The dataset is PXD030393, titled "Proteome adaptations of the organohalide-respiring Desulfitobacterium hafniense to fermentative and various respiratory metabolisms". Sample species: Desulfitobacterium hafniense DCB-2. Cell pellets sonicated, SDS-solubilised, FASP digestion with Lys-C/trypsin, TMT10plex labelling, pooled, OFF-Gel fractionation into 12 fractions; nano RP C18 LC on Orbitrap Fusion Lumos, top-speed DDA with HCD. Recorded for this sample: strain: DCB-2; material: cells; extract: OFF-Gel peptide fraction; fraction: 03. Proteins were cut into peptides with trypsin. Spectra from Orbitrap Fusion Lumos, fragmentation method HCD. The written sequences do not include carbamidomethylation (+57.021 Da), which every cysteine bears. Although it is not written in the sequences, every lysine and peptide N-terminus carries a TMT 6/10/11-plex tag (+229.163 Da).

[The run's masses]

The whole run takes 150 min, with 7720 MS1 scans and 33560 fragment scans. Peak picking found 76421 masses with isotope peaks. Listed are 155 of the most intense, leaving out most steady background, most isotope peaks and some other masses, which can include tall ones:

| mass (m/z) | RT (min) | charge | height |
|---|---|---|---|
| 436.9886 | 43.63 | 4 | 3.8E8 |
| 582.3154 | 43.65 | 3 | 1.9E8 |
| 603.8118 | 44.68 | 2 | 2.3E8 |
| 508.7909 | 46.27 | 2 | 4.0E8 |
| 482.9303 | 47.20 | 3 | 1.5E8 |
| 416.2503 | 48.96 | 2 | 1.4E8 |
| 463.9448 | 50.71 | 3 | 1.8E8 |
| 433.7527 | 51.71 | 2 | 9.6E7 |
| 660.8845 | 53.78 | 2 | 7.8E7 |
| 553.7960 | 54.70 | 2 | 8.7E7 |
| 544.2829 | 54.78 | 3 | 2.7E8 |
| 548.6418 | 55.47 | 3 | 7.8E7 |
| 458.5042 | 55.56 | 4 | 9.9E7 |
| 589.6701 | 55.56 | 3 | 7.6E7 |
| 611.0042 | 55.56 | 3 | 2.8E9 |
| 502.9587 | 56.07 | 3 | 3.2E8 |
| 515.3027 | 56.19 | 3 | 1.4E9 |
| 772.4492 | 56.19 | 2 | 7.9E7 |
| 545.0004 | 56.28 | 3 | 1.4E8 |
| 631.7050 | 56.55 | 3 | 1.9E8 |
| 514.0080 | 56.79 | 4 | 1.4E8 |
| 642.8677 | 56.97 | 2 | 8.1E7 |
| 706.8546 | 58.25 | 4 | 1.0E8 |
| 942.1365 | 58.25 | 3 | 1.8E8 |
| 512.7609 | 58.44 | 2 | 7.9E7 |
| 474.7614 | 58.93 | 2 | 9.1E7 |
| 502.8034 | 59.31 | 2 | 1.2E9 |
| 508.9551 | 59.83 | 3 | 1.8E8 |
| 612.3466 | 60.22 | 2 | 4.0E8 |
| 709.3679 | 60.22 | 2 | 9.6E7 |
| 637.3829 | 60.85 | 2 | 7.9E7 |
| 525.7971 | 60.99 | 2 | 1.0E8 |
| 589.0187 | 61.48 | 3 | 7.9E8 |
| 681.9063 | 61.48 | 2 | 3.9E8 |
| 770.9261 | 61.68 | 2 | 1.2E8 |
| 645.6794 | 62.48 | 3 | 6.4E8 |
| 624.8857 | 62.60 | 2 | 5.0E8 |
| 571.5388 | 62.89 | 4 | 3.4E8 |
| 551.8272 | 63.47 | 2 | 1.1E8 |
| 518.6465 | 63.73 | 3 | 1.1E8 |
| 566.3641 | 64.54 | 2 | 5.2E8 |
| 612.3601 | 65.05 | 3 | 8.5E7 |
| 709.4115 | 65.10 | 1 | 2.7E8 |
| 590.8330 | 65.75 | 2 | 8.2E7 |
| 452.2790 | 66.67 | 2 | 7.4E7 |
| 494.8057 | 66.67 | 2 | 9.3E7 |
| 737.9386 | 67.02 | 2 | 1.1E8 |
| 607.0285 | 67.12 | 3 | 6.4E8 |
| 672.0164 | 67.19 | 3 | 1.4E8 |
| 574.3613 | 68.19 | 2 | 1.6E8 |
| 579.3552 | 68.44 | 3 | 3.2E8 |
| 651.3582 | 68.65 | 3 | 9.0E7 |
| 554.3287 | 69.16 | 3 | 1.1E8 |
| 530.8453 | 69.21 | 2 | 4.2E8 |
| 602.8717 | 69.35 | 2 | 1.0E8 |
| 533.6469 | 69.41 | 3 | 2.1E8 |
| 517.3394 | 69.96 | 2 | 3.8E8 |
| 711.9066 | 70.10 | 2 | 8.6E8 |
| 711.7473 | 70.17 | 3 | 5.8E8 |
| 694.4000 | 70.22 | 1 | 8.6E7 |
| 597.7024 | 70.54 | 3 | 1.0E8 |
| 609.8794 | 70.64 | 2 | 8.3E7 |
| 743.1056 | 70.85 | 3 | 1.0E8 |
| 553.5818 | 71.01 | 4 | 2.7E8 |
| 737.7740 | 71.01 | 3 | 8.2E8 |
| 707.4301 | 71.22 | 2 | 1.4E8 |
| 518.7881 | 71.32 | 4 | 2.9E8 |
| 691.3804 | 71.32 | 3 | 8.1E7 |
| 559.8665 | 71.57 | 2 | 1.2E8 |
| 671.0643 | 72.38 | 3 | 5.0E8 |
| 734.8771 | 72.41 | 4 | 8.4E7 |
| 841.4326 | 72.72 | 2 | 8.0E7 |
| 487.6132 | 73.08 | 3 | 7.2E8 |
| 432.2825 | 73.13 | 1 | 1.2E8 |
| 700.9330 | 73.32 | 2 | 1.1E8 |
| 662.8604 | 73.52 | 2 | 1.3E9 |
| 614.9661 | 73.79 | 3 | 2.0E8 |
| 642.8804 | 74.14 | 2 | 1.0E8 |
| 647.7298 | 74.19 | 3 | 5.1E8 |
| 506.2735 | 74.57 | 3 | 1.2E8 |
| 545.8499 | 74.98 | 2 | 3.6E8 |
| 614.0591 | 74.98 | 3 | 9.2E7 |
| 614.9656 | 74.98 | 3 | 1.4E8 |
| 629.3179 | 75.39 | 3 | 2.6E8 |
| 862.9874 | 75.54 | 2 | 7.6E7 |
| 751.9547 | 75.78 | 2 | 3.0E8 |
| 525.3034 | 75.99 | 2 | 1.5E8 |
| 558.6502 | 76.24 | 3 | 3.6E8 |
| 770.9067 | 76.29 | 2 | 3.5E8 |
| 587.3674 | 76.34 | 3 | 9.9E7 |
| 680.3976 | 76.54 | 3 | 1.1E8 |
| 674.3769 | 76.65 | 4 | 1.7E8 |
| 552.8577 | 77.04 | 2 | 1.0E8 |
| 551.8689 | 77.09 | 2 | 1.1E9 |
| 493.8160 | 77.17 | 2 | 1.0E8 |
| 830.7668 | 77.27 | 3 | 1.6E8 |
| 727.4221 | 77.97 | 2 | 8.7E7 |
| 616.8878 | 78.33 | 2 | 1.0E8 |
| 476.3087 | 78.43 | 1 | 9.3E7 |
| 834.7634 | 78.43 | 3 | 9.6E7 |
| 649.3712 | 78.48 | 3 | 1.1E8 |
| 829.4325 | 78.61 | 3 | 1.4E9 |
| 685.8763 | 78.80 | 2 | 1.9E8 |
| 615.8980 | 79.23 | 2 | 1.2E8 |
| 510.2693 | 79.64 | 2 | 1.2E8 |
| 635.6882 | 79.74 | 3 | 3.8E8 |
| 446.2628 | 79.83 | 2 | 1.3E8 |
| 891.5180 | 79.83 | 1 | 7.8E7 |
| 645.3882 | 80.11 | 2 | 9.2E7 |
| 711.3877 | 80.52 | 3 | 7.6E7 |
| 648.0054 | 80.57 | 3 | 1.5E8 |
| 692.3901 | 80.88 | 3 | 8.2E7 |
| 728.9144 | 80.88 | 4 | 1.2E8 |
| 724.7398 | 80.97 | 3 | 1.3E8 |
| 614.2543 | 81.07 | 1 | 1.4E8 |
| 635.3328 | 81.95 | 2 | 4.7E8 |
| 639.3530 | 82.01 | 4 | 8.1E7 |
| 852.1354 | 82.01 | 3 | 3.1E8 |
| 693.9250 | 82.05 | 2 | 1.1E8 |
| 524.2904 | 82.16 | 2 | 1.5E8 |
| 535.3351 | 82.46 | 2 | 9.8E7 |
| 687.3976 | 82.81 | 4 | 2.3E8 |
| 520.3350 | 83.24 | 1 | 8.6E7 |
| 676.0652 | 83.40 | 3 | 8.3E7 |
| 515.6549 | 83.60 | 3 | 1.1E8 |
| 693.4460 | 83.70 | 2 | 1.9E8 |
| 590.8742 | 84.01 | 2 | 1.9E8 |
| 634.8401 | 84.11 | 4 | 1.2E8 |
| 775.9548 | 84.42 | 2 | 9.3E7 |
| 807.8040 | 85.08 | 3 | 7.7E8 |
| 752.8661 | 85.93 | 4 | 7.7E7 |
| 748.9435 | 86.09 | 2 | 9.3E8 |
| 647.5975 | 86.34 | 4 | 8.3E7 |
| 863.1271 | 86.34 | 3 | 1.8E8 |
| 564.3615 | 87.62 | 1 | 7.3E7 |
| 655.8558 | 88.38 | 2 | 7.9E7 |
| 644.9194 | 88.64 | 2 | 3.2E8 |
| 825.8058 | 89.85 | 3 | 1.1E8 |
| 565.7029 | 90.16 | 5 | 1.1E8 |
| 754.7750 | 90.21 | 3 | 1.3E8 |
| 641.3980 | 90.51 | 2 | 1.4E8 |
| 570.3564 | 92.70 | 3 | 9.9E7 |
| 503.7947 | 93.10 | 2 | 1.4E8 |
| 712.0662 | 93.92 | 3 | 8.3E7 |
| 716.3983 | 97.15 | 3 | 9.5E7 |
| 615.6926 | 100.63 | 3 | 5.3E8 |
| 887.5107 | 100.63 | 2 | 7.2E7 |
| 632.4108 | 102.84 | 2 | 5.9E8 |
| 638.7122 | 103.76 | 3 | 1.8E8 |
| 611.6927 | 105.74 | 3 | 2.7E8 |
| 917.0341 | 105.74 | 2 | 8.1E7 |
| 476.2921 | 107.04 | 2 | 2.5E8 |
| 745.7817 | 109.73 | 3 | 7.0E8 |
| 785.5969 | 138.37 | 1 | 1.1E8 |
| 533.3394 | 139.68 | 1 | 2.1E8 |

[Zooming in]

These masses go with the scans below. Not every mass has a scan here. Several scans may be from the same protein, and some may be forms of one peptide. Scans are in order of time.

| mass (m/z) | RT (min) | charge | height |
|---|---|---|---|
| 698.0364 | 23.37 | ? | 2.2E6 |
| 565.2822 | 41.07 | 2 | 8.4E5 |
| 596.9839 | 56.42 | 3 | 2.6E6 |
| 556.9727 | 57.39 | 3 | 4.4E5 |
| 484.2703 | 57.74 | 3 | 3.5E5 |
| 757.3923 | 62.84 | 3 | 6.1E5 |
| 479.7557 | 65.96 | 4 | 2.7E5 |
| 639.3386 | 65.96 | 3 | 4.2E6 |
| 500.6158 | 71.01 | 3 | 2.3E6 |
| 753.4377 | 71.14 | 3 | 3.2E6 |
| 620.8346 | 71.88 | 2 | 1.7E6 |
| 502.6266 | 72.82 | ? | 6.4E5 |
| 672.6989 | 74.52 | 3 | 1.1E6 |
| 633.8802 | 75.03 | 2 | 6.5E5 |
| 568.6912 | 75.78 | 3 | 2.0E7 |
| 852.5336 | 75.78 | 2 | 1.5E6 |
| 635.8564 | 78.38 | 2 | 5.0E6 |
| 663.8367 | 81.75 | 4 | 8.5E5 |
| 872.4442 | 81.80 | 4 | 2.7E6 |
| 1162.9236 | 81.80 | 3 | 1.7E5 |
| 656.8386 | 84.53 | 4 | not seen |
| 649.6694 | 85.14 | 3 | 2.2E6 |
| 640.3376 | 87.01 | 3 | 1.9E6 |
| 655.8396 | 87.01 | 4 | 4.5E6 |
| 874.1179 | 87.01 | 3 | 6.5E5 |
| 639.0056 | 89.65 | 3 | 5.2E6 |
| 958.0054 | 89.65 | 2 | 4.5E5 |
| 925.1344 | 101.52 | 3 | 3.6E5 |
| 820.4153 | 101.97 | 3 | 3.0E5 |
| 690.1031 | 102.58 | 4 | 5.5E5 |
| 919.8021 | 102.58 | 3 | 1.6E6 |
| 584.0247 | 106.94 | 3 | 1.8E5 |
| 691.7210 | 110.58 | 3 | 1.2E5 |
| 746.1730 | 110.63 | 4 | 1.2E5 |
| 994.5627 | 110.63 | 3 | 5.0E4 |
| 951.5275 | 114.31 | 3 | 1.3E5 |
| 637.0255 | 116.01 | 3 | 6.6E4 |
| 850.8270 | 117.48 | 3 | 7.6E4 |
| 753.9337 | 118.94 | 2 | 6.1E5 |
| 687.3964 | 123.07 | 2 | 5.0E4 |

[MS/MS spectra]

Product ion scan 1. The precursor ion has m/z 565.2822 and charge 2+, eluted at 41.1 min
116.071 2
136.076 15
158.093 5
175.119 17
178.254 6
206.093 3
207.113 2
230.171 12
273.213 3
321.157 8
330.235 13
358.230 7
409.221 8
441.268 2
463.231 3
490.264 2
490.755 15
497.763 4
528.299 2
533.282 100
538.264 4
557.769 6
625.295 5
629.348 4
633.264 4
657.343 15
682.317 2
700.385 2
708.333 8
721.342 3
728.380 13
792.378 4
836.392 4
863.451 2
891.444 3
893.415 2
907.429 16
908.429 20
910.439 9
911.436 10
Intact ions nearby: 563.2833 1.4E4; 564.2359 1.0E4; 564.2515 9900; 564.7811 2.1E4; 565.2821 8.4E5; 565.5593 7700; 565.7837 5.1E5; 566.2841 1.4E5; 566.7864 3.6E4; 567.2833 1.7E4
Best candidate: QM[Oxidation]SEAYR
Est. probability: 99%
Alternative assignments: nothing close
Interpreted peaks: 175.119: y1; 409.221: y3; 538.264: y4; 625.295: y5; 358.230: b1; 721.342: b4; 792.378: b5; 158.093: y1-17; 321.157: y2-17; 708.333: y6-64; 441.268: b2-64; 528.299: b3-64; 657.343: b4-64; 728.380: b5-64; 891.444: b6-64; 330.235: a1; 533.282: precursor-64^2+; 136.076: imm. Y; 230.171: cleaved tag

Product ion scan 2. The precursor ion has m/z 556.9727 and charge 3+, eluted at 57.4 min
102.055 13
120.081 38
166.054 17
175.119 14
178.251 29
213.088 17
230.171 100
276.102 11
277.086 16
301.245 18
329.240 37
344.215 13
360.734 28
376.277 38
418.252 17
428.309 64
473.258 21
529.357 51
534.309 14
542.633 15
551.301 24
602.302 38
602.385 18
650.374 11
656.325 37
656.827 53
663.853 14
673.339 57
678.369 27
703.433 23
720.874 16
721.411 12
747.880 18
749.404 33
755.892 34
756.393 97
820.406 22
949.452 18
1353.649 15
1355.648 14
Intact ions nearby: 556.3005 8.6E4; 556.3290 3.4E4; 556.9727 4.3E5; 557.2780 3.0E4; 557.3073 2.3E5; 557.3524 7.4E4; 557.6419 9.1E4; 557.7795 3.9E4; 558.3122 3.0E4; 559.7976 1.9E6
Best candidate: NEEAFETSRK
Est. probability: 99%
Alternative assignments: nothing close
Interpreted peaks: 376.277: y1; 360.734: y4^2+; 534.309: y7^2+; 344.215: b1; 473.258: b2; 602.302: b3; 673.339: b4; 820.406: b5; 949.452: b6; 602.385: y3-17; 703.433: y4-17; 551.301: precursor-17^3+; 102.055: imm. E; 120.081: imm. F; 230.171: cleaved tag

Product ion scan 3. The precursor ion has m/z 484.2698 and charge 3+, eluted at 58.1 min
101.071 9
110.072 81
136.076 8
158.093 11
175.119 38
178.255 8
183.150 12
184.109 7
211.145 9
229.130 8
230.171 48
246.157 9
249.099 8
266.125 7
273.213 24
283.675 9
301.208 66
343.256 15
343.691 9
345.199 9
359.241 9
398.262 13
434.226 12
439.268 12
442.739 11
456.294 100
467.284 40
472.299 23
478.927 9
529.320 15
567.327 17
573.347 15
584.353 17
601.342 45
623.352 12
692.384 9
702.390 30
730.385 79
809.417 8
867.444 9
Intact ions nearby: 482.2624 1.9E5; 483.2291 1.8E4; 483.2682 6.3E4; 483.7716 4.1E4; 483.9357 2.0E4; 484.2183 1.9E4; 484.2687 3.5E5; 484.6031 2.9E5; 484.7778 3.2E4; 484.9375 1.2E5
Best candidate: LQ[Deamidated]EEHQPLAR
Est. probability: 99%
Alternative assignments: nothing close
Interpreted peaks: 175.119: y1; 246.157: y2; 359.241: y3; 456.294: y4; 584.353: y5; 343.256: b1; 472.299: b2; 601.342: b3; 730.385: b4; 867.444: b5; 434.226: b5^2+; 158.093: y1-17; 229.130: y2-17; 439.268: y4-17; 567.327: y5-17; 573.347: a3; 702.390: a4; 183.150: PL-28 internal; 211.145: PL internal; 266.125: HQ internal; 101.071: imm. Q; 110.072: imm. H; 230.171: cleaved tag

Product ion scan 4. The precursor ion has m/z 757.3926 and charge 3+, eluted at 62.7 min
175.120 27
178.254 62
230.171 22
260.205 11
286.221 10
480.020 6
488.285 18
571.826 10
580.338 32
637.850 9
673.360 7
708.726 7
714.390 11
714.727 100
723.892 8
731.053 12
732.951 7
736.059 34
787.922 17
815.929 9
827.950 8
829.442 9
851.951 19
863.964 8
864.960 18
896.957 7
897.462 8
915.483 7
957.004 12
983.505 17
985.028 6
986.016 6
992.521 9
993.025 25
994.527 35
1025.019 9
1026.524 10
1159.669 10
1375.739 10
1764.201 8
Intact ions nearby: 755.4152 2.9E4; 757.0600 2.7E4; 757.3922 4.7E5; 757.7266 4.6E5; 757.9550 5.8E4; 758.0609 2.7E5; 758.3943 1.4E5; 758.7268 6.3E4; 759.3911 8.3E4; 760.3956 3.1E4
Best candidate: M[Oxidation]TAM[Oxidation]GAATDNAKEAIER
Est. probability: 98%
Alternative assignments: nothing close
Interpreted peaks: 175.120: y1; 488.285: y4; 1159.669: y8; 580.338: y8^2+; 637.850: y9^2+; 1375.739: y10; 723.892: y11^2+; 787.922: y13^2+; 896.957: y15^2+; 571.826: y8-17^2+; 864.960: y15-64^2+; 736.059: precursor-64^3+; 230.171: cleaved tag; 897.462: y15^2+ 13C

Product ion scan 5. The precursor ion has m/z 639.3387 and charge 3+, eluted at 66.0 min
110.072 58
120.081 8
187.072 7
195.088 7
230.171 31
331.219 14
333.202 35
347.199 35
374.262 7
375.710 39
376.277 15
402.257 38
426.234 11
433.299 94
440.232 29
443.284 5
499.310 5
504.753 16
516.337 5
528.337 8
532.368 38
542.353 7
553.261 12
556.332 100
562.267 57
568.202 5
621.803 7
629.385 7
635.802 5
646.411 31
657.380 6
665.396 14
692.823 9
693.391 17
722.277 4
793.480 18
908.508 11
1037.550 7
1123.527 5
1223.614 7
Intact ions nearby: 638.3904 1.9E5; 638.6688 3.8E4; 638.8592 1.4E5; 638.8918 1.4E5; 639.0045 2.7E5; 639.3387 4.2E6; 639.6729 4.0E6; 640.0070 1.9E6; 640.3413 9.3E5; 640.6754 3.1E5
Best candidate: TAPGHGEEDFNVGK
Est. probability: 99%
Alternative assignments: nothing close
Interpreted peaks: 376.277: y1; 433.299: y2; 532.368: y3; 646.411: y4; 793.480: y5; 908.508: y6; 1037.550: y7; 1223.614: y9; 331.219: b1; 402.257: b2; 499.310: b3; 556.332: b4; 693.391: b5; 347.199: b5^2+; 375.710: b6^2+; 440.232: b7^2+; 504.753: b8^2+; 1123.527: b9; 562.267: b9^2+; 635.802: b10^2+; 692.823: b11^2+; 629.385: y4-17; 553.261: b9-18^2+; 374.262: a2; 528.337: a4; 665.396: a5; 187.072: GE internal; 195.088: GH internal; 110.072: imm. H; 120.081: imm. F; 230.171: cleaved tag

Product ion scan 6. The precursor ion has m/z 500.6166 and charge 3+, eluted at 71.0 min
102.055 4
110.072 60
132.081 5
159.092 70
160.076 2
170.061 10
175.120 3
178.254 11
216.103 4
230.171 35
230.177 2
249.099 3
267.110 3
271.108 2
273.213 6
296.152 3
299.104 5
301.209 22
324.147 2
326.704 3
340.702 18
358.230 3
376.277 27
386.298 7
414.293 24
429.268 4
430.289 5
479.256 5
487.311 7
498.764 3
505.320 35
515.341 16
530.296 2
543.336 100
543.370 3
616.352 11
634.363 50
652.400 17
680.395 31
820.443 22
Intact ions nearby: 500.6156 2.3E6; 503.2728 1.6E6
Best candidate: ALEHWEEK
Est. probability: 99%
Alternative assignments: nothing close
Interpreted peaks: 376.277: y1; 505.320: y2; 634.363: y3; 820.443: y4; 479.256: y5^2+; 301.209: b1; 414.293: b2; 543.336: b3; 680.395: b4; 340.702: b4^2+; 487.311: y2-18; 616.352: y3-18; 273.213: a1; 386.298: a2; 515.341: a3; 652.400: a4; 249.099: EH-18 internal; 267.110: EH internal; 296.152: HW-28 internal; 324.147: HW internal; 102.055: imm. E; 110.072: imm. H; 159.092: imm. W; 230.171: cleaved tag

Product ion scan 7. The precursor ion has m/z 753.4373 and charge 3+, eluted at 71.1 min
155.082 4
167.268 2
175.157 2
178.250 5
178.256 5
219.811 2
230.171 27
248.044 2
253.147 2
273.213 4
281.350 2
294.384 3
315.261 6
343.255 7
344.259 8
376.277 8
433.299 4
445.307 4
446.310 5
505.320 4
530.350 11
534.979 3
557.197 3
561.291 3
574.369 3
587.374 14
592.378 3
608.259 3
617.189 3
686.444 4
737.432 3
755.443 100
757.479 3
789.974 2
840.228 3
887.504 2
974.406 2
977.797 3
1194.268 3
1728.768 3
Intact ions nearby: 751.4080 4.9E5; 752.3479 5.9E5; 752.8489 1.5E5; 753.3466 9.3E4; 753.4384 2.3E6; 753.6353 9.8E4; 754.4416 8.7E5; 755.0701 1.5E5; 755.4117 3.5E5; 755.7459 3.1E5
Best candidate: unidentified

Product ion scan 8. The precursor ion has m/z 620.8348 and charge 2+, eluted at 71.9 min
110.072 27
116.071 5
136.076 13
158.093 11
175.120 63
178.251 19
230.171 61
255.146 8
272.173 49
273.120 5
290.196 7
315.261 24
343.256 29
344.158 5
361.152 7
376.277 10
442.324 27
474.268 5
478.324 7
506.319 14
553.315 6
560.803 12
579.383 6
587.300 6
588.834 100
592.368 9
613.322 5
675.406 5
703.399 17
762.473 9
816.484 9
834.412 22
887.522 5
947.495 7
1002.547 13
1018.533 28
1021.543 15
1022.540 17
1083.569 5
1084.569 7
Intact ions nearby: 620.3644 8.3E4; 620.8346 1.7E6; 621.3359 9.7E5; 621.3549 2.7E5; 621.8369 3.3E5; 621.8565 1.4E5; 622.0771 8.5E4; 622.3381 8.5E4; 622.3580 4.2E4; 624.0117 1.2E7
Best candidate: IYNM[Oxidation]IADR
Est. probability: 75%
Alternative assignments: nothing close
Interpreted peaks: 175.120: y1; 474.268: y4; 343.256: b1; 506.319: b2; 158.093: y1-17; 273.120: y2-17; 344.158: y3-17; 834.412: y7-64; 703.399: b4-64; 816.484: b5-64; 887.522: b6-64; 1002.547: b7-64; 315.261: a1; 478.324: a2; 592.368: a3; 588.834: precursor-64^2+; 136.076: imm. Y; 230.171: cleaved tag

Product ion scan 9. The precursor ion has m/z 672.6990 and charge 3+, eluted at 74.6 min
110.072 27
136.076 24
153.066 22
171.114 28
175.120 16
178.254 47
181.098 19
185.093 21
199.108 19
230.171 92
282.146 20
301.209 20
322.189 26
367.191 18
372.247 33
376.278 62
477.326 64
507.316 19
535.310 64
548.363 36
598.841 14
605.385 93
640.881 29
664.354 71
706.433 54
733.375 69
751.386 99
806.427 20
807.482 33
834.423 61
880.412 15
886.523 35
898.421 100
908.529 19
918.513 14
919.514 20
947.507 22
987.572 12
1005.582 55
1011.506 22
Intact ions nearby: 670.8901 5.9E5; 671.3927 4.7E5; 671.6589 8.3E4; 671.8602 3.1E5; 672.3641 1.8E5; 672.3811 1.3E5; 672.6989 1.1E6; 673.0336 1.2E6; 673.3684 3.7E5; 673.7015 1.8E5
Best candidate: AAYESM[Oxidation]IPTTTGATK
Est. probability: 99%
Alternative assignments: nothing close
Interpreted peaks: 376.278: y1; 477.326: y2; 548.363: y3; 605.385: y4; 706.433: y5; 807.482: y6; 908.529: y7; 1005.582: y8; 301.209: b1; 372.247: b2; 535.310: b3; 664.354: b4; 751.386: b5; 898.421: b6; 1011.506: b7; 987.572: y8-18; 733.375: b5-18; 834.423: b6-64; 880.412: b6-18; 947.507: b7-64; 507.316: a3; 171.114: PT-28 internal; 181.098: PT-18 internal; 199.108: PT internal; 136.076: imm. Y; 230.171: cleaved tag

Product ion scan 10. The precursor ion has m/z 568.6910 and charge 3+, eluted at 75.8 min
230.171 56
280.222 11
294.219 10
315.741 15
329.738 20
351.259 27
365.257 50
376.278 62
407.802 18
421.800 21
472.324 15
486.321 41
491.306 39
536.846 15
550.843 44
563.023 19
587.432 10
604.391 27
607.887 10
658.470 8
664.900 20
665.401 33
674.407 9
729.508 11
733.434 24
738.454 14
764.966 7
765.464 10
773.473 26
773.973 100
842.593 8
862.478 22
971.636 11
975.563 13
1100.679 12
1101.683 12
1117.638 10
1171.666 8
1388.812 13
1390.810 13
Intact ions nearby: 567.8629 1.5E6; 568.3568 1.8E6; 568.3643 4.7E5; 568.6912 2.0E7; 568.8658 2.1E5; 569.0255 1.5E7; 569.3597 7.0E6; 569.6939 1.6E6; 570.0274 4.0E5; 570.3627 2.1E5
Best candidate: KAALEEIDK
Est. probability: 99%
Alternative assignments: nothing close
Interpreted peaks: 376.278: y1; 491.306: y2; 604.391: y3; 733.434: y4; 862.478: y5; 975.563: y6; 1117.638: y8; 587.432: b1; 294.219: b1^2+; 658.470: b2; 329.738: b2^2+; 729.508: b3; 365.257: b3^2+; 842.593: b4; 421.800: b4^2+; 971.636: b5; 486.321: b5^2+; 1100.679: b6; 550.843: b6^2+; 664.900: b8^2+; 230.171: cleaved tag; 1101.683: b6 13C

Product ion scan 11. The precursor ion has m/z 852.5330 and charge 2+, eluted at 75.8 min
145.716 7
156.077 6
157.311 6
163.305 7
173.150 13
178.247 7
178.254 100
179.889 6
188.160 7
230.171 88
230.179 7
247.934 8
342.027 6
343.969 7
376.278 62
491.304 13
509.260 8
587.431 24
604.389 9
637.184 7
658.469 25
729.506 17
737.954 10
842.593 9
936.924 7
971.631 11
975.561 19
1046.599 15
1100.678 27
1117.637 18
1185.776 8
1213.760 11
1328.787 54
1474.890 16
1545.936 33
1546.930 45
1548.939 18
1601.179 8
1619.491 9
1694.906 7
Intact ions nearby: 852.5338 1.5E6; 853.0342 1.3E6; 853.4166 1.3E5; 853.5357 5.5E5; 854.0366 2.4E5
The same neutral mass as scan 10, in a different charge state and at about the same time. Shared peaks include scan 10's b4, b5, b6, y1, y2, y3, y6 and y8.
Best candidate: KAALEEIDK
Est. probability: 99%
Alternative assignments: nothing close
Interpreted peaks: 376.278: y1; 491.304: y2; 604.389: y3; 975.561: y6; 1046.599: y7; 1117.637: y8; 587.431: b1; 658.469: b2; 729.506: b3; 842.593: b4; 971.631: b5; 1100.678: b6; 1213.760: b7; 1328.787: b8; 230.171: cleaved tag

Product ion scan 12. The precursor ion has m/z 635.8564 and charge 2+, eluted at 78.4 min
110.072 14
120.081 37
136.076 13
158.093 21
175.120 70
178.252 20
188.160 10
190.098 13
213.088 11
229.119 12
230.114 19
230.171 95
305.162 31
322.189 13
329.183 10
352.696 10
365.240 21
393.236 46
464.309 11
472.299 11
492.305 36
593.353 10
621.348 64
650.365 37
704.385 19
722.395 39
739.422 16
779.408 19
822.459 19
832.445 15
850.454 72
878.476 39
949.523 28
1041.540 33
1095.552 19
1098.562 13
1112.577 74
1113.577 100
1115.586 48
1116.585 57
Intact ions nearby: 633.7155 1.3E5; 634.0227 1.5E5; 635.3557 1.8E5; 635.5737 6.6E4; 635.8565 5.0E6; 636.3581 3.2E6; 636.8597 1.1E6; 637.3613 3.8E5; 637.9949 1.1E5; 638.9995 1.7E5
Best candidate: YVETQVFR
Est. probability: 99%
Alternative assignments: nothing close
Interpreted peaks: 175.120: y1; 322.189: y2; 650.365: y5; 779.408: y6; 878.476: y7; 393.236: b1; 492.305: b2; 621.348: b3; 722.395: b4; 850.454: b5; 949.523: b6; 158.093: y1-17; 305.162: y2-17; 704.385: b4-18; 832.445: b5-18; 365.240: a1; 464.309: a2; 593.353: a3; 822.459: a5; 229.119: VE internal; 230.114: TQ internal; 329.183: TQV internal; 120.081: imm. F; 136.076: imm. Y; 230.171: cleaved tag

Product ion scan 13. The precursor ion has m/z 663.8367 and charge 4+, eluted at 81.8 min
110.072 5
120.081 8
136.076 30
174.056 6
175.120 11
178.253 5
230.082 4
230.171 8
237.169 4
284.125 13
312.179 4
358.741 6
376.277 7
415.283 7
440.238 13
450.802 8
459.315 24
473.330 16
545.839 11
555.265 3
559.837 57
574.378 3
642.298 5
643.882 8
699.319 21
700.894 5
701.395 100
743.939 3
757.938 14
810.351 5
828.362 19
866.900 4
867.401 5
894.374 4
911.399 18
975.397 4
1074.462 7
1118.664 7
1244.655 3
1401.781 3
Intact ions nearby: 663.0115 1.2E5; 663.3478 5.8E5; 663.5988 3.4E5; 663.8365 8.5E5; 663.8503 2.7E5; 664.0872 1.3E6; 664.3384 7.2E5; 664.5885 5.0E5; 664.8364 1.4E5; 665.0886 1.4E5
Best candidate: KELAW[Dioxidation]PADLYM[Oxidation]EGSDQHR
Est. probability: 90%
Alternative assignments: nothing close
Interpreted peaks: 175.120: y1; 312.179: y2; 440.238: y3; 555.265: y4; 642.298: y5; 699.319: y6; 828.362: y7; 975.397: y8; 358.741: b2^2+; 415.283: b3^2+; 450.802: b4^2+; 1118.664: b5; 559.837: b5^2+; 643.882: b7^2+; 1401.781: b8; 701.395: b8^2+; 757.938: b9^2+; 810.351: y7-18; 911.399: y8-64; 1074.462: y9-64; 284.125: PAD internal; 110.072: imm. H; 136.076: imm. Y; 230.171: cleaved tag

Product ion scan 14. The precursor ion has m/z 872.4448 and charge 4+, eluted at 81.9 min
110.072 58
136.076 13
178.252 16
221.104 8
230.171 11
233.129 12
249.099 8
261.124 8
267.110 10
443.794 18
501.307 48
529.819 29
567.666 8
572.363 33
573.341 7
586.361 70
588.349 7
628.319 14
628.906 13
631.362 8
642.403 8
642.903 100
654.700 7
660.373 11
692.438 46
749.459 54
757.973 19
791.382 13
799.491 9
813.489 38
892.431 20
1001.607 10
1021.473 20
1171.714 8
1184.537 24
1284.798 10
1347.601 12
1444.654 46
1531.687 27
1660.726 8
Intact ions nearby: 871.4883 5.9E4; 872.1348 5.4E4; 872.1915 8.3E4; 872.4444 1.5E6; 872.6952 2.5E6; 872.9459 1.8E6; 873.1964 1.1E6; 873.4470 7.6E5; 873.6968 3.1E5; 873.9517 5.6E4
Best candidate: ALKDDGILVNQHESPYYETYAQNM[Oxidation]GR
Est. probability: 90%
Alternative assignments: nothing close
Interpreted peaks: 443.794: b4^2+; 1001.607: b5; 501.307: b5^2+; 529.819: b6^2+; 1171.714: b7; 586.361: b7^2+; 1284.798: b8; 642.903: b8^2+; 692.438: b9^2+; 749.459: b10^2+; 813.489: b11^2+; 588.349: b12^3+; 631.362: b13^3+; 660.373: b14^3+; 628.319: y6-64; 791.382: y7-64; 892.431: y8-64; 1021.473: y9-64; 1184.537: y10-64; 1347.601: y11-64; 1444.654: y12-64; 1531.687: y13-64; 1660.726: y14-64; 233.129: PY-28 internal; 249.099: HE-18 internal; 261.124: PY internal; 267.110: HE internal; 110.072: imm. H; 136.076: imm. Y; 230.171: cleaved tag

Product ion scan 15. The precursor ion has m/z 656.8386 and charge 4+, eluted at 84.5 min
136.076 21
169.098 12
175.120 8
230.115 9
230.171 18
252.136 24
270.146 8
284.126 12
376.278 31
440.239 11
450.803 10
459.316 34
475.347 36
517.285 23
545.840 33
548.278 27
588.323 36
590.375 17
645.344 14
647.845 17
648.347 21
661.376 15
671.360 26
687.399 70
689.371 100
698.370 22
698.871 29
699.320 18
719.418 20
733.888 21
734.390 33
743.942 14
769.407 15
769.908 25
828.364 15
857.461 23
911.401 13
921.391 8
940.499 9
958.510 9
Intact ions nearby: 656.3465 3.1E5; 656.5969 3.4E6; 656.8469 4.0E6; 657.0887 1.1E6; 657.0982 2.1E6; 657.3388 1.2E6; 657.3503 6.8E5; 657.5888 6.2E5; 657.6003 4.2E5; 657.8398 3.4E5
Best candidate: KELAW[Trp->Kynurenin]PADLYM[Oxidation]EGSDQHR
Est. probability: 40%
Alternative assignments: nothing close
Interpreted peaks: 175.120: y1; 440.239: y3; 699.320: y6; 828.364: y7; 450.803: b4^2+; 545.840: b5^2+; 687.399: b8^2+; 743.942: b9^2+; 911.401: y8-64; 284.126: PAD internal; 136.076: imm. Y; 230.171: cleaved tag

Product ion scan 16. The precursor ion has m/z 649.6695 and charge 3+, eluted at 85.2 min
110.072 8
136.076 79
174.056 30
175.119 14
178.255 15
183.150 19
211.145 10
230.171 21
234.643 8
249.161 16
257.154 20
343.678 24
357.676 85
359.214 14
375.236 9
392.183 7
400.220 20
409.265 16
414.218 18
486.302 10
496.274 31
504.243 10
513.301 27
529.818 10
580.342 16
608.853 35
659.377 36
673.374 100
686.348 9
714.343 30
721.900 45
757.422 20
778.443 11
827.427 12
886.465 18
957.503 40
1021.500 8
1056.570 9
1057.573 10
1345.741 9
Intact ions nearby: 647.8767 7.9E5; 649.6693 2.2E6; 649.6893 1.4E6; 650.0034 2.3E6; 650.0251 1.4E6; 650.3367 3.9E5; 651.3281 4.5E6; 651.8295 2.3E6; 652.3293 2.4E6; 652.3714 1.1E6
Best candidate: EHW[Dioxidation]LVAEGM[Oxidation]LESLR
Est. probability: 90%
Alternative assignments: nothing close
Interpreted peaks: 175.119: y1; 375.236: y3; 1021.500: y9; 359.214: b1; 496.274: b2; 714.343: b3; 357.676: b3^2+; 827.427: b4; 414.218: b4^2+; 757.422: y7-64; 886.465: y8-64; 957.503: y9-64; 1056.570: y10-64; 686.348: a3; 110.072: imm. H; 230.171: cleaved tag; 1057.573: y10-64 13C

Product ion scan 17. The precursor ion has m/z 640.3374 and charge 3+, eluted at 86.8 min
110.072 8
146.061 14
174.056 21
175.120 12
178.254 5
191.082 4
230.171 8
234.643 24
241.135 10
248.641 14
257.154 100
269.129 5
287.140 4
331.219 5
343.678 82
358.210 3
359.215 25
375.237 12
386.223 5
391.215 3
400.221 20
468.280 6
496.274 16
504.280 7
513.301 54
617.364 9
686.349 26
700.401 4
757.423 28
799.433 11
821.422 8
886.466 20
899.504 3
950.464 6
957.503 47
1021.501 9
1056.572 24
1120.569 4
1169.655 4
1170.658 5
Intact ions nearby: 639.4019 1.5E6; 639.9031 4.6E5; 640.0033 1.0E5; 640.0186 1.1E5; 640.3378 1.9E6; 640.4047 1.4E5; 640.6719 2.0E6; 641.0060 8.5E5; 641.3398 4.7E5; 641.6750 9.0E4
Relative to scan 16, this peptide measures about 28.00 Da lighter. The peaks in common include scan 16's b1, b2, y1, y3 and y9. Moved by the same mass, divided by the ion's charge: that scan's b3 to 686.349, b3^2+ to 343.678, b4 to 799.433, b4^2+ to 400.221.
Best candidate: EHW[Trp->Kynurenin]LVAEGM[Oxidation]LESLR
Est. probability: 90%
Alternative assignments: nothing close
Interpreted peaks: 175.120: y1; 375.237: y3; 504.280: y4; 617.364: y5; 821.422: y7; 950.464: y8; 1021.501: y9; 1120.569: y10; 359.215: b1; 496.274: b2; 248.641: b2^2+; 686.349: b3; 343.678: b3^2+; 799.433: b4; 400.221: b4^2+; 358.210: y3-17; 700.401: y6-64; 757.423: y7-64; 886.466: y8-64; 957.503: y9-64; 1056.572: y10-64; 1169.655: y11-64; 391.215: b4-18^2+; 331.219: a1; 468.280: a2; 110.072: imm. H; 230.171: cleaved tag; 1170.658: y11-64 13C

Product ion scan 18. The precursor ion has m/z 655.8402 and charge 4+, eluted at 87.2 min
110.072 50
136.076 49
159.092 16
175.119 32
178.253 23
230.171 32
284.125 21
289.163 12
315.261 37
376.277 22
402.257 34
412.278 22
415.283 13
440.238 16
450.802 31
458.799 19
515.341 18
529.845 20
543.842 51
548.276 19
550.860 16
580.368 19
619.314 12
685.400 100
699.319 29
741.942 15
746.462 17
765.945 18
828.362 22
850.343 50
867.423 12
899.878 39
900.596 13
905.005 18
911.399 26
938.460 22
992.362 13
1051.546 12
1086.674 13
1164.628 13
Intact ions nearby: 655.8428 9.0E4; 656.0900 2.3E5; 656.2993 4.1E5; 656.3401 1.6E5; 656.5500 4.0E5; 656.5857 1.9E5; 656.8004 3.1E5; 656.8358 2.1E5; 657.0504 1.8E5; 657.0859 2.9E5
Compared with scan 13, the neutral mass is about 31.99 Da lighter. Shared peaks include scan 13's b3^2+, b4^2+, y1, y3, y6 and y7. Shifted by that mass, divided by the ion's charge: scan 13's b5 to 1086.674, b5^2+ to 543.842, b8^2+ to 685.400, b9^2+ to 741.942.
Best candidate: KELAWPADLYM[Oxidation]EGSDQHR
Est. probability: 99%
Alternative assignments: nothing close
Interpreted peaks: 175.119: y1; 440.238: y3; 699.319: y6; 828.362: y7; 415.283: b3^2+; 900.596: b4; 450.802: b4^2+; 1086.674: b5; 543.842: b5^2+; 685.400: b8^2+; 741.942: b9^2+; 911.399: y8-64; 284.125: PAD internal; 110.072: imm. H; 136.076: imm. Y; 159.092: imm. W; 230.171: cleaved tag
Likely also present: KSEILAATEEVYR, 3+, precursor 656.38. Ions: 867.423: y7; 938.460: y8; 1051.546: y9; 1164.628: y10

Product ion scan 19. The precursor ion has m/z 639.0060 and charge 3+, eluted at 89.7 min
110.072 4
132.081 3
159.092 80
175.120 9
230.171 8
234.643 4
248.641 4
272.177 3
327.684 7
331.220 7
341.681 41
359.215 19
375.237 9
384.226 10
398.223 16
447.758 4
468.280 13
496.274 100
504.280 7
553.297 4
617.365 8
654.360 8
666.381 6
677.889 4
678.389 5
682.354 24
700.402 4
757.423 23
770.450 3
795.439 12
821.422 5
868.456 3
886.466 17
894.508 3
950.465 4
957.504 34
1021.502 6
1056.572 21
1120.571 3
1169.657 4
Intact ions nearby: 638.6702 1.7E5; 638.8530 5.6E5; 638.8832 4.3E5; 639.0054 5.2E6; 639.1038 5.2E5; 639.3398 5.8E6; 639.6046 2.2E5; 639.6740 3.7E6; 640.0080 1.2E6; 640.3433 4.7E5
Relative to scan 17, this peptide measures about 3.99 Da lighter. The peaks in common include scan 17's y1, y3, y4, y5, y7, y8, y9 and y10. Moved by the same mass, divided by the ion's charge: that scan's b3 to 682.354, b3^2+ to 341.681, b4 to 795.439, b4^2+ to 398.223.
Best candidate: EHWLVAEGM[Oxidation]LESLR
Est. probability: 99%
Alternative assignments: nothing close
Interpreted peaks: 175.120: y1; 375.237: y3; 504.280: y4; 617.365: y5; 821.422: y7; 950.465: y8; 1021.502: y9; 1120.571: y10; 359.215: b1; 496.274: b2; 248.641: b2^2+; 682.354: b3; 341.681: b3^2+; 795.439: b4; 398.223: b4^2+; 894.508: b5; 447.758: b5^2+; 700.402: y6-64; 757.423: y7-64; 886.466: y8-64; 957.504: y9-64; 1056.572: y10-64; 1169.657: y11-64; 331.220: a1; 468.280: a2; 654.360: a3; 110.072: imm. H; 159.092: imm. W; 230.171: cleaved tag

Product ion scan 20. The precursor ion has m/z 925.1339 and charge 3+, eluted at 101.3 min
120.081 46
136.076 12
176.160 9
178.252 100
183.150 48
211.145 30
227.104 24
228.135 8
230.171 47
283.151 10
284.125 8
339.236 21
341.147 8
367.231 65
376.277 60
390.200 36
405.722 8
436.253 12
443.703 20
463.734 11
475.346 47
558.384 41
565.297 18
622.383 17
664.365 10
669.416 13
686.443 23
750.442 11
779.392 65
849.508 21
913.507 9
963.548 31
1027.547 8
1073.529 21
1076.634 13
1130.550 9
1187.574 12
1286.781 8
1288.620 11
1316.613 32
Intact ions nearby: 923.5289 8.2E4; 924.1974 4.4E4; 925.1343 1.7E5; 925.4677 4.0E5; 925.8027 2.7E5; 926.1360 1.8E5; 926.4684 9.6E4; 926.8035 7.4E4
Best candidate: no peptide assigned

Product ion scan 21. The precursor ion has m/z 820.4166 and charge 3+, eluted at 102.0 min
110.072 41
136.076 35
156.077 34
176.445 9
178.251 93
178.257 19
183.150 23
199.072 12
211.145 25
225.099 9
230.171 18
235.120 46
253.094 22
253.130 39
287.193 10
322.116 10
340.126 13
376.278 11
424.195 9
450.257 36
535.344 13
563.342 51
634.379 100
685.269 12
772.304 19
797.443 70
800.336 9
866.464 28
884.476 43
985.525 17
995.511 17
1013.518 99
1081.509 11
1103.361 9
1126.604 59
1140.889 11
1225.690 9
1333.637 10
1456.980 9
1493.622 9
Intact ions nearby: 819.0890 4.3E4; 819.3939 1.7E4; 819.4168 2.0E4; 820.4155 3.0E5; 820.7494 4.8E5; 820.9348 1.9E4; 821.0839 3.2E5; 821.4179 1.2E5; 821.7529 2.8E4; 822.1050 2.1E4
Best candidate: GYLAYSELPLVSHDFNGNPH
Est. probability: 99%
Alternative assignments: nothing close
Interpreted peaks: 156.077: y1; 253.130: y2; 424.195: y4; 800.336: y7; 1333.637: y12; 287.193: b1; 450.257: b2; 563.342: b3; 634.379: b4; 797.443: b5; 884.476: b6; 1013.518: b7; 1126.604: b8; 235.120: y2-18; 866.464: b6-18; 995.511: b7-18; 535.344: a3; 985.525: a7; 183.150: LP-28 internal; 211.145: LP internal; 225.099: SH internal; 253.094: HD internal; 322.116: SHD-18 internal; 340.126: SHD internal; 110.072: imm. H; 136.076: imm. Y; 230.171: cleaved tag

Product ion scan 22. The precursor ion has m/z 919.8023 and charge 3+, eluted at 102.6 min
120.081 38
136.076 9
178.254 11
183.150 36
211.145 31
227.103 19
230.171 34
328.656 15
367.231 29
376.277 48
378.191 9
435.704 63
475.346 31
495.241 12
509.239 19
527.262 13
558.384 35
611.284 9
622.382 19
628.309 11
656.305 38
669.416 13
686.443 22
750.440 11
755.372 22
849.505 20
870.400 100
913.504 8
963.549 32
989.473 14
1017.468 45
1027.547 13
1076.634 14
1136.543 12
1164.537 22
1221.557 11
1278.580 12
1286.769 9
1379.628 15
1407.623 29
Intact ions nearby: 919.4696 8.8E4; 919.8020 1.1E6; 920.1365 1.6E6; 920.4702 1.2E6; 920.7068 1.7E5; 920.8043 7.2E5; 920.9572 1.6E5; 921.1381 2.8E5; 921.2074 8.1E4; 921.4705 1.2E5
Best candidate: HCEVDFFGGEPLLNYQM[Oxidation]VK
Est. probability: 99%
Alternative assignments: nothing close
Interpreted peaks: 376.277: y1; 475.346: y2; 622.382: y3; 750.440: y4; 913.504: y5; 1027.547: y6; 367.231: b1; 527.262: b2; 656.305: b3; 328.656: b3^2+; 755.372: b4; 378.191: b4^2+; 870.400: b5; 435.704: b5^2+; 1017.468: b6; 509.239: b6^2+; 1164.537: b7; 1221.557: b8; 611.284: b8^2+; 1278.580: b9; 1407.623: b10; 558.384: y3-64; 686.443: y4-64; 849.505: y5-64; 963.549: y6-64; 1076.634: y7-64; 1286.769: y9-64; 628.309: a3; 989.473: a6; 1136.543: a7; 1379.628: a10; 183.150: PL-28 internal; 211.145: PL internal; 227.103: EP internal; 120.081: imm. F; 136.076: imm. Y; 230.171: cleaved tag

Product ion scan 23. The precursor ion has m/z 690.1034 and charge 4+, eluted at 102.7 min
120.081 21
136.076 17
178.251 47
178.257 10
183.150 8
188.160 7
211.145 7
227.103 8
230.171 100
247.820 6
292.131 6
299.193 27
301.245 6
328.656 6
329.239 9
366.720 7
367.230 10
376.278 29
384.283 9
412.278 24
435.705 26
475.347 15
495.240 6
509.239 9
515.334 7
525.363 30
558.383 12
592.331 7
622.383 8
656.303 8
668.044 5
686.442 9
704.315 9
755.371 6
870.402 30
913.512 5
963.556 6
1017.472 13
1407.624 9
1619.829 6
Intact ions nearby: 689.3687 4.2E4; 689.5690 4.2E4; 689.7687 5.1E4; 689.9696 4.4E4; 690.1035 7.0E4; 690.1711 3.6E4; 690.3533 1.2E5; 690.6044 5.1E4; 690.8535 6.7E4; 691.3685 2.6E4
The same neutral mass as scan 22, at another charge and at about the same time. The peaks in common include that scan's b5^2+, b6, b6^2+, b10, y1, y2, y3 and y5.
Best candidate: HCEVDFFGGEPLLNYQM[Oxidation]VK
Est. probability: 99%
Alternative assignments: nothing close
Interpreted peaks: 376.278: y1; 475.347: y2; 622.383: y3; 913.512: y5; 367.230: b1; 656.303: b3; 328.656: b3^2+; 755.371: b4; 870.402: b5; 435.705: b5^2+; 1017.472: b6; 509.239: b6^2+; 1407.624: b10; 704.315: b10^2+; 558.383: y3-64; 686.442: y4-64; 963.556: y6-64; 120.081: imm. F; 136.076: imm. Y; 230.171: cleaved tag

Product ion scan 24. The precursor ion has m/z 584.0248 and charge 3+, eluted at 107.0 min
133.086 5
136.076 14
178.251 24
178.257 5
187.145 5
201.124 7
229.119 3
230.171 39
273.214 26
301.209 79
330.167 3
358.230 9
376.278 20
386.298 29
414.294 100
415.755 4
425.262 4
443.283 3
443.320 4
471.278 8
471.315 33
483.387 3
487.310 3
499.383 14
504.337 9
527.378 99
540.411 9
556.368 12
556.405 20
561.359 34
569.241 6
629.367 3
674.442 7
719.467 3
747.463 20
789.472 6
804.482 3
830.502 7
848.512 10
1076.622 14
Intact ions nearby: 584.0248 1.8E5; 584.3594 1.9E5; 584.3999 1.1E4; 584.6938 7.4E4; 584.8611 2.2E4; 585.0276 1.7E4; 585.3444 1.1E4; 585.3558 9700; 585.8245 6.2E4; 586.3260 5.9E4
Best candidate: ALGLYTLDIGQK
Est. probability: 99%
Alternative assignments: nothing close
Interpreted peaks: 376.278: y1; 504.337: y2; 561.359: y3; 674.442: y4; 789.472: y5; 301.209: b1; 414.294: b2; 471.315: b3; 747.463: b5; 848.512: b6; 1076.622: b8; 487.310: y2-17; 830.502: b6-18; 273.214: a1; 386.298: a2; 443.320: a3; 719.467: a5; 201.124: LD-28 internal; 229.119: LD internal; 330.167: TLD internal; 136.076: imm. Y; 230.171: cleaved tag

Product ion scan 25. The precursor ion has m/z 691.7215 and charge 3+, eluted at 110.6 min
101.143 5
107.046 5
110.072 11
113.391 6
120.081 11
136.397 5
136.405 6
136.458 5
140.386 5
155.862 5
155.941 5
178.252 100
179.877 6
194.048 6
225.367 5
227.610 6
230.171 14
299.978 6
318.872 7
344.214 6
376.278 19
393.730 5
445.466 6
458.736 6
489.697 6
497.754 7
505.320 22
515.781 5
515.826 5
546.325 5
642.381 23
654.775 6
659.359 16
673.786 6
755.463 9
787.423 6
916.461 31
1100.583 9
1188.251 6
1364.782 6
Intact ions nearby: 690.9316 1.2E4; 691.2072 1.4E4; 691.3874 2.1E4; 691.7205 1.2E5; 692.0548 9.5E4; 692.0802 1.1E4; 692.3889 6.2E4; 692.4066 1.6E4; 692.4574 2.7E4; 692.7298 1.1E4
Best candidate: NSIDQELAAFLHEK
Est. probability: 99%
Alternative assignments: nothing close
Interpreted peaks: 376.278: y1; 505.320: y2; 642.381: y3; 755.463: y4; 344.214: b1; 659.359: b4; 787.423: b5; 916.461: b6; 1100.583: b8; 110.072: imm. H; 120.081: imm. F; 230.171: cleaved tag

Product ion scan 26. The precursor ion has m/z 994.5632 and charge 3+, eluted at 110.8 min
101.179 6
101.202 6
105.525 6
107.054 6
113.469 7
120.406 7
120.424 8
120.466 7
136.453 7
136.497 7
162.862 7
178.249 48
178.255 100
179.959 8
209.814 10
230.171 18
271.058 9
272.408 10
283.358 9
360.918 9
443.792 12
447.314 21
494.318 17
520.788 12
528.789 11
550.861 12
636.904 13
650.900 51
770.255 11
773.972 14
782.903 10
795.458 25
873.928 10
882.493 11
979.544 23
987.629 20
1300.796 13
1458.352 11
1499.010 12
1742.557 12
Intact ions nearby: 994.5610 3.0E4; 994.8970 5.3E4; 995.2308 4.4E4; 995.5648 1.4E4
Best candidate: GKIETIAEFVGLGDNPSYGQAK
Est. probability: 90%
Alternative assignments: nothing close
Interpreted peaks: 447.314: y2; 795.458: y5; 882.493: y6; 979.544: y7; 443.792: b4^2+; 987.629: b5; 494.318: b5^2+; 550.861: b6^2+; 1300.796: b8; 650.900: b8^2+; 773.972: b10^2+; 230.171: cleaved tag

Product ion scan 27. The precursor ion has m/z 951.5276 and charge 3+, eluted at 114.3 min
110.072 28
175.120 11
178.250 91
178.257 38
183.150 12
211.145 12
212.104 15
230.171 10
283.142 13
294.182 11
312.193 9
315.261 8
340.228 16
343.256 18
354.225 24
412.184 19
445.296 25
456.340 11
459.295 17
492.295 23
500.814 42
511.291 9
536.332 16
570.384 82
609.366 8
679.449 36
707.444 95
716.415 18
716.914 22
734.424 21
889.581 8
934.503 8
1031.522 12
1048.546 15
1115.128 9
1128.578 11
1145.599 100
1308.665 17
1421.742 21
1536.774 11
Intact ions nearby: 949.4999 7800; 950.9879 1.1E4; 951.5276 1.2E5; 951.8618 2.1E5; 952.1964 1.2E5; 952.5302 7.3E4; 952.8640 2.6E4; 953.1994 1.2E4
Best candidate: LINHPLTAQVDLYPNAELEGFLR
Est. probability: 99%
Alternative assignments: nothing close
Interpreted peaks: 175.120: y1; 492.295: y4; 734.424: y6; 934.503: y8; 1048.546: y9; 1145.599: y10; 1308.665: y11; 1421.742: y12; 1536.774: y13; 343.256: b1; 456.340: b2; 570.384: b3; 707.444: b4; 354.225: b4^2+; 459.295: b6^2+; 609.366: b9^2+; 716.415: b11^2+; 1031.522: y9-17; 1128.578: y10-17; 500.814: b7-18^2+; 536.332: b8-18^2+; 315.261: a1; 679.449: a4; 183.150: PL-28 internal; 211.145: PL internal; 212.104: PN internal; 283.142: PNA internal; 294.182: PLT-18 internal; 312.193: PLT internal; 412.184: PNAE internal; 511.291: PLTAQ internal; 110.072: imm. H; 230.171: cleaved tag; 716.914: b11^2+ 13C

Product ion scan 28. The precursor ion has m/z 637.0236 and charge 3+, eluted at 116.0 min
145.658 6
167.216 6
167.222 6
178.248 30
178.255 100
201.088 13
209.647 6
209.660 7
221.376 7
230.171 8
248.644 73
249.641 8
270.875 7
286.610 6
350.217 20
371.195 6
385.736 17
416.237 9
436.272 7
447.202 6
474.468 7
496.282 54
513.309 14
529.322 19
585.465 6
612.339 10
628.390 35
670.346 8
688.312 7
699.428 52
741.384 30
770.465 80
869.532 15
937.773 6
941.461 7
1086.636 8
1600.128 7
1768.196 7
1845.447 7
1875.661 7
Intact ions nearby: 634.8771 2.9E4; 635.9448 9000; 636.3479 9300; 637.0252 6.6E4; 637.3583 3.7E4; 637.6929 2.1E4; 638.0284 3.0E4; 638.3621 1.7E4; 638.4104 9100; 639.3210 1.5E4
Best candidate: unidentified

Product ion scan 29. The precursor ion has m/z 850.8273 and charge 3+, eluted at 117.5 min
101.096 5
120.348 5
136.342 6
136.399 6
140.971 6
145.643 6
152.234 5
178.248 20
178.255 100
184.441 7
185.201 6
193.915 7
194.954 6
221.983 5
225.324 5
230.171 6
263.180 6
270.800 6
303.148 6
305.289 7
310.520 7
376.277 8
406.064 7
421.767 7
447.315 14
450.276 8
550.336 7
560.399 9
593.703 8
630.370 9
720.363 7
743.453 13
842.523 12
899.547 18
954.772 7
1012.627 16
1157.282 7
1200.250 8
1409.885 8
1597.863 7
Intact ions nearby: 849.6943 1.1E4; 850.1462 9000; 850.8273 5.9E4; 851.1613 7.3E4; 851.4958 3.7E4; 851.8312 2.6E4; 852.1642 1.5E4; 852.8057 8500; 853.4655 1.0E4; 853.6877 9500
Best candidate: TEGLLVGISSGAAAYAATQIAK
Est. probability: 90%
Alternative assignments: nothing close
Interpreted peaks: 376.277: y1; 447.315: y2; 560.399: y3; 630.370: b4; 743.453: b5; 842.523: b6; 899.547: b7; 1012.627: b8; 421.767: y6-18^2+; 230.171: cleaved tag

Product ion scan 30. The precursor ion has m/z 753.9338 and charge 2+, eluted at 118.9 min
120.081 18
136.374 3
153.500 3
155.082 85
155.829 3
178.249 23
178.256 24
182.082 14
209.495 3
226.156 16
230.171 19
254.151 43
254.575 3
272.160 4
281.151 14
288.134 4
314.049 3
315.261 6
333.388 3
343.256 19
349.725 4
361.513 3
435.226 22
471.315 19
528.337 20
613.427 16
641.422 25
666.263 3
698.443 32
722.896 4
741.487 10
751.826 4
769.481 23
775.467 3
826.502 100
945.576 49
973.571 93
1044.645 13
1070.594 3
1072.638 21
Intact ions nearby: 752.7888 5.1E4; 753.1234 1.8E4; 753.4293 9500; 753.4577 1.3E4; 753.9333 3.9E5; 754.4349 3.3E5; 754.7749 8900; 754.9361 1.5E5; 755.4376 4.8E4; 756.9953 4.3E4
Best candidate: IQGIGAGFVPGVY
Est. probability: 99%
Alternative assignments: nothing close
Interpreted peaks: 182.082: y1; 281.151: y2; 435.226: y4; 343.256: b1; 471.315: b2; 528.337: b3; 641.422: b4; 698.443: b5; 769.481: b6; 826.502: b7; 973.571: b8; 1072.638: b9; 315.261: a1; 613.427: a4; 741.487: a6; 945.576: a8; 1044.645: a9; 155.082: PG internal; 254.151: VPG internal; 120.081: imm. F; 230.171: cleaved tag

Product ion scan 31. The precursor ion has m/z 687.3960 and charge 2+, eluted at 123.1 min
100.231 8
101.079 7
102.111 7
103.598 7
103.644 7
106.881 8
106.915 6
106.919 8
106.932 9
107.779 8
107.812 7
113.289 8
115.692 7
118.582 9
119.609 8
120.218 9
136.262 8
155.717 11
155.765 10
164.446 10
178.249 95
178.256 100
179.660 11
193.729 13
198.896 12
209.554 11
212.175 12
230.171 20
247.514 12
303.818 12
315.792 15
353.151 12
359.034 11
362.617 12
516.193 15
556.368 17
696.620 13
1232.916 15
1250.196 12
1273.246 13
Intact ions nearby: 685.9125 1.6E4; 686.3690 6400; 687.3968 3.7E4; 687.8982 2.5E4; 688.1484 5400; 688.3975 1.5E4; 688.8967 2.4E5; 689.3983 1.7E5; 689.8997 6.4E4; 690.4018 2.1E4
Best candidate: none found

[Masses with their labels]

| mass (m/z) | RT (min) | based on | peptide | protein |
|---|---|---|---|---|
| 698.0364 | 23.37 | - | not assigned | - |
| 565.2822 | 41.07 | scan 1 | QM[Oxidation]SEAYR | ileS |
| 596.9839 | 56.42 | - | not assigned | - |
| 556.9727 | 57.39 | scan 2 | NEEAFETSRK | cysteine synthase (B8G0Z3) |
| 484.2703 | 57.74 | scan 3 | LQ[Deamidated]EEHQPLAR | Radical SAM domain protein (B8G0H7) |
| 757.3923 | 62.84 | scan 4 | M[Oxidation]TAM[Oxidation]GAATDNAKEAIER | atpG |
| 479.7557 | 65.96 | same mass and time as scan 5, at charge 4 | TAPGHGEEDFNVGK | ileS |
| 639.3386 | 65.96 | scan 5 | TAPGHGEEDFNVGK | ileS |
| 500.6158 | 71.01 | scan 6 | ALEHWEEK | Pyruvate phosphate dikinase PEP/pyruvate-binding (B8FZV3) |
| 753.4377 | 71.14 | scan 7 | not assigned | - |
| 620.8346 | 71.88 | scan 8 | IYNM[Oxidation]IADR (uncertain) | ileS, if the peptide is right |
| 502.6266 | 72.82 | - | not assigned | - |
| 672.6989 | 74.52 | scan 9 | AAYESM[Oxidation]IPTTTGATK | Glyceraldehyde-3-phosphate dehydrogenase (B8FWG9) |
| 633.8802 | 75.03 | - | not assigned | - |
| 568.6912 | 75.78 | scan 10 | KAALEEIDK | ileS |
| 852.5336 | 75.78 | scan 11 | KAALEEIDK | ileS |
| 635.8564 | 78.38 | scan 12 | YVETQVFR | atpG |
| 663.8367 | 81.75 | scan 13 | KELAW[Dioxidation]PADLYM[Oxidation]EGSDQHR | ileS |
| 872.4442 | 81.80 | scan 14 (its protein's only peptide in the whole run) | ALKDDGILVNQHESPYYETYAQNM[Oxidation]GR | speE (rests on one peptide) |
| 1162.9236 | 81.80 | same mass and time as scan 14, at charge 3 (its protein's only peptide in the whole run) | ALKDDGILVNQHESPYYETYAQNM[Oxidation]GR | speE (rests on one peptide) |
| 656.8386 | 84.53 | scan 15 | KELAW[Trp->Kynurenin]PADLYM[Oxidation]EGSDQHR (only a guess) | ileS, if the peptide is right |
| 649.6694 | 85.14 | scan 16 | EHW[Dioxidation]LVAEGM[Oxidation]LESLR | ileS |
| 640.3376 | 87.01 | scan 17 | EHW[Trp->Kynurenin]LVAEGM[Oxidation]LESLR | ileS |
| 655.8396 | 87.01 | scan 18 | KELAWPADLYM[Oxidation]EGSDQHR | ileS |
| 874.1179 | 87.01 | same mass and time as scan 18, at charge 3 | KELAWPADLYM[Oxidation]EGSDQHR | ileS |
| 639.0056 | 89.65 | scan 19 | EHWLVAEGM[Oxidation]LESLR | ileS |
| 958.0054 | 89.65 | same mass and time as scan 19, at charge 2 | EHWLVAEGM[Oxidation]LESLR | ileS |
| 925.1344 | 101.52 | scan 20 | not assigned | - |
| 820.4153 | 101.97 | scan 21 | GYLAYSELPLVSHDFNGNPH | Glyceraldehyde-3-phosphate dehydrogenase (B8FWG9) |
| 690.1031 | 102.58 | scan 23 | HCEVDFFGGEPLLNYQM[Oxidation]VK | Radical SAM domain protein (B8G0H7) |
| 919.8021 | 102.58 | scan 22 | HCEVDFFGGEPLLNYQM[Oxidation]VK | Radical SAM domain protein (B8G0H7) |
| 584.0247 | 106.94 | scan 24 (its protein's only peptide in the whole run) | ALGLYTLDIGQK | NAD-dependent glycerol-3-phosphate dehydrogenase domain protein (B8FZD9) (rests on one peptide) |
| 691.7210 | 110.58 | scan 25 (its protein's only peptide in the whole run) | NSIDQELAAFLHEK | CRISPR-associated endoribonuclease (B8FSG8) (rests on one peptide) |
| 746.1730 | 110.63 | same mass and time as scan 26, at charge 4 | GKIETIAEFVGLGDNPSYGQAK | atpG |
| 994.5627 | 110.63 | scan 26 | GKIETIAEFVGLGDNPSYGQAK | atpG |
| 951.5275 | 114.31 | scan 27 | LINHPLTAQVDLYPNAELEGFLR | ileS |
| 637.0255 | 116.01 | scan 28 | not assigned | - |
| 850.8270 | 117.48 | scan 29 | TEGLLVGISSGAAAYAATQIAK | cysteine synthase (B8G0Z3) |
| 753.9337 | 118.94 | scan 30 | IQGIGAGFVPGVY | cysteine synthase (B8G0Z3) |
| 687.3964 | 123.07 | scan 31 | not assigned | - |

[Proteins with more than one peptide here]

- Scans 1, 5, 10, 11, 13, 16, 17, 18, 19 and 27: 6 peptides of Isoleucine--tRNA ligase (ileS, B8FT35). These scans cover residues 261-274, 325-338, 420-428, 542-559, 639-645 and 822-844 of its 922 residues. Scans 8 and 15 may belong here too.
- Scans 2, 29 and 30: 3 peptides of cysteine synthase (Dhaf_1149, B8G0Z3). These scans cover residues 223-235, 248-257 and 261-282 of its 311 residues.
- Scans 3, 22 and 23: 2 peptides of Radical SAM domain protein (Dhaf_4919, B8G0H7). These scans cover residues 48-57 and 163-181 of its 476 residues.
- Scans 4, 12 and 26: 3 peptides of ATP synthase gamma chain (atpG, B8FZ35). These scans cover residues 126-147, 216-223 and 237-253 of its 281 residues.
- Scans 9 and 21: 2 peptides of Glyceraldehyde-3-phosphate dehydrogenase (Dhaf_2756, B8FWG9). These scans cover residues 201-215 and 272-291 of its 336 residues.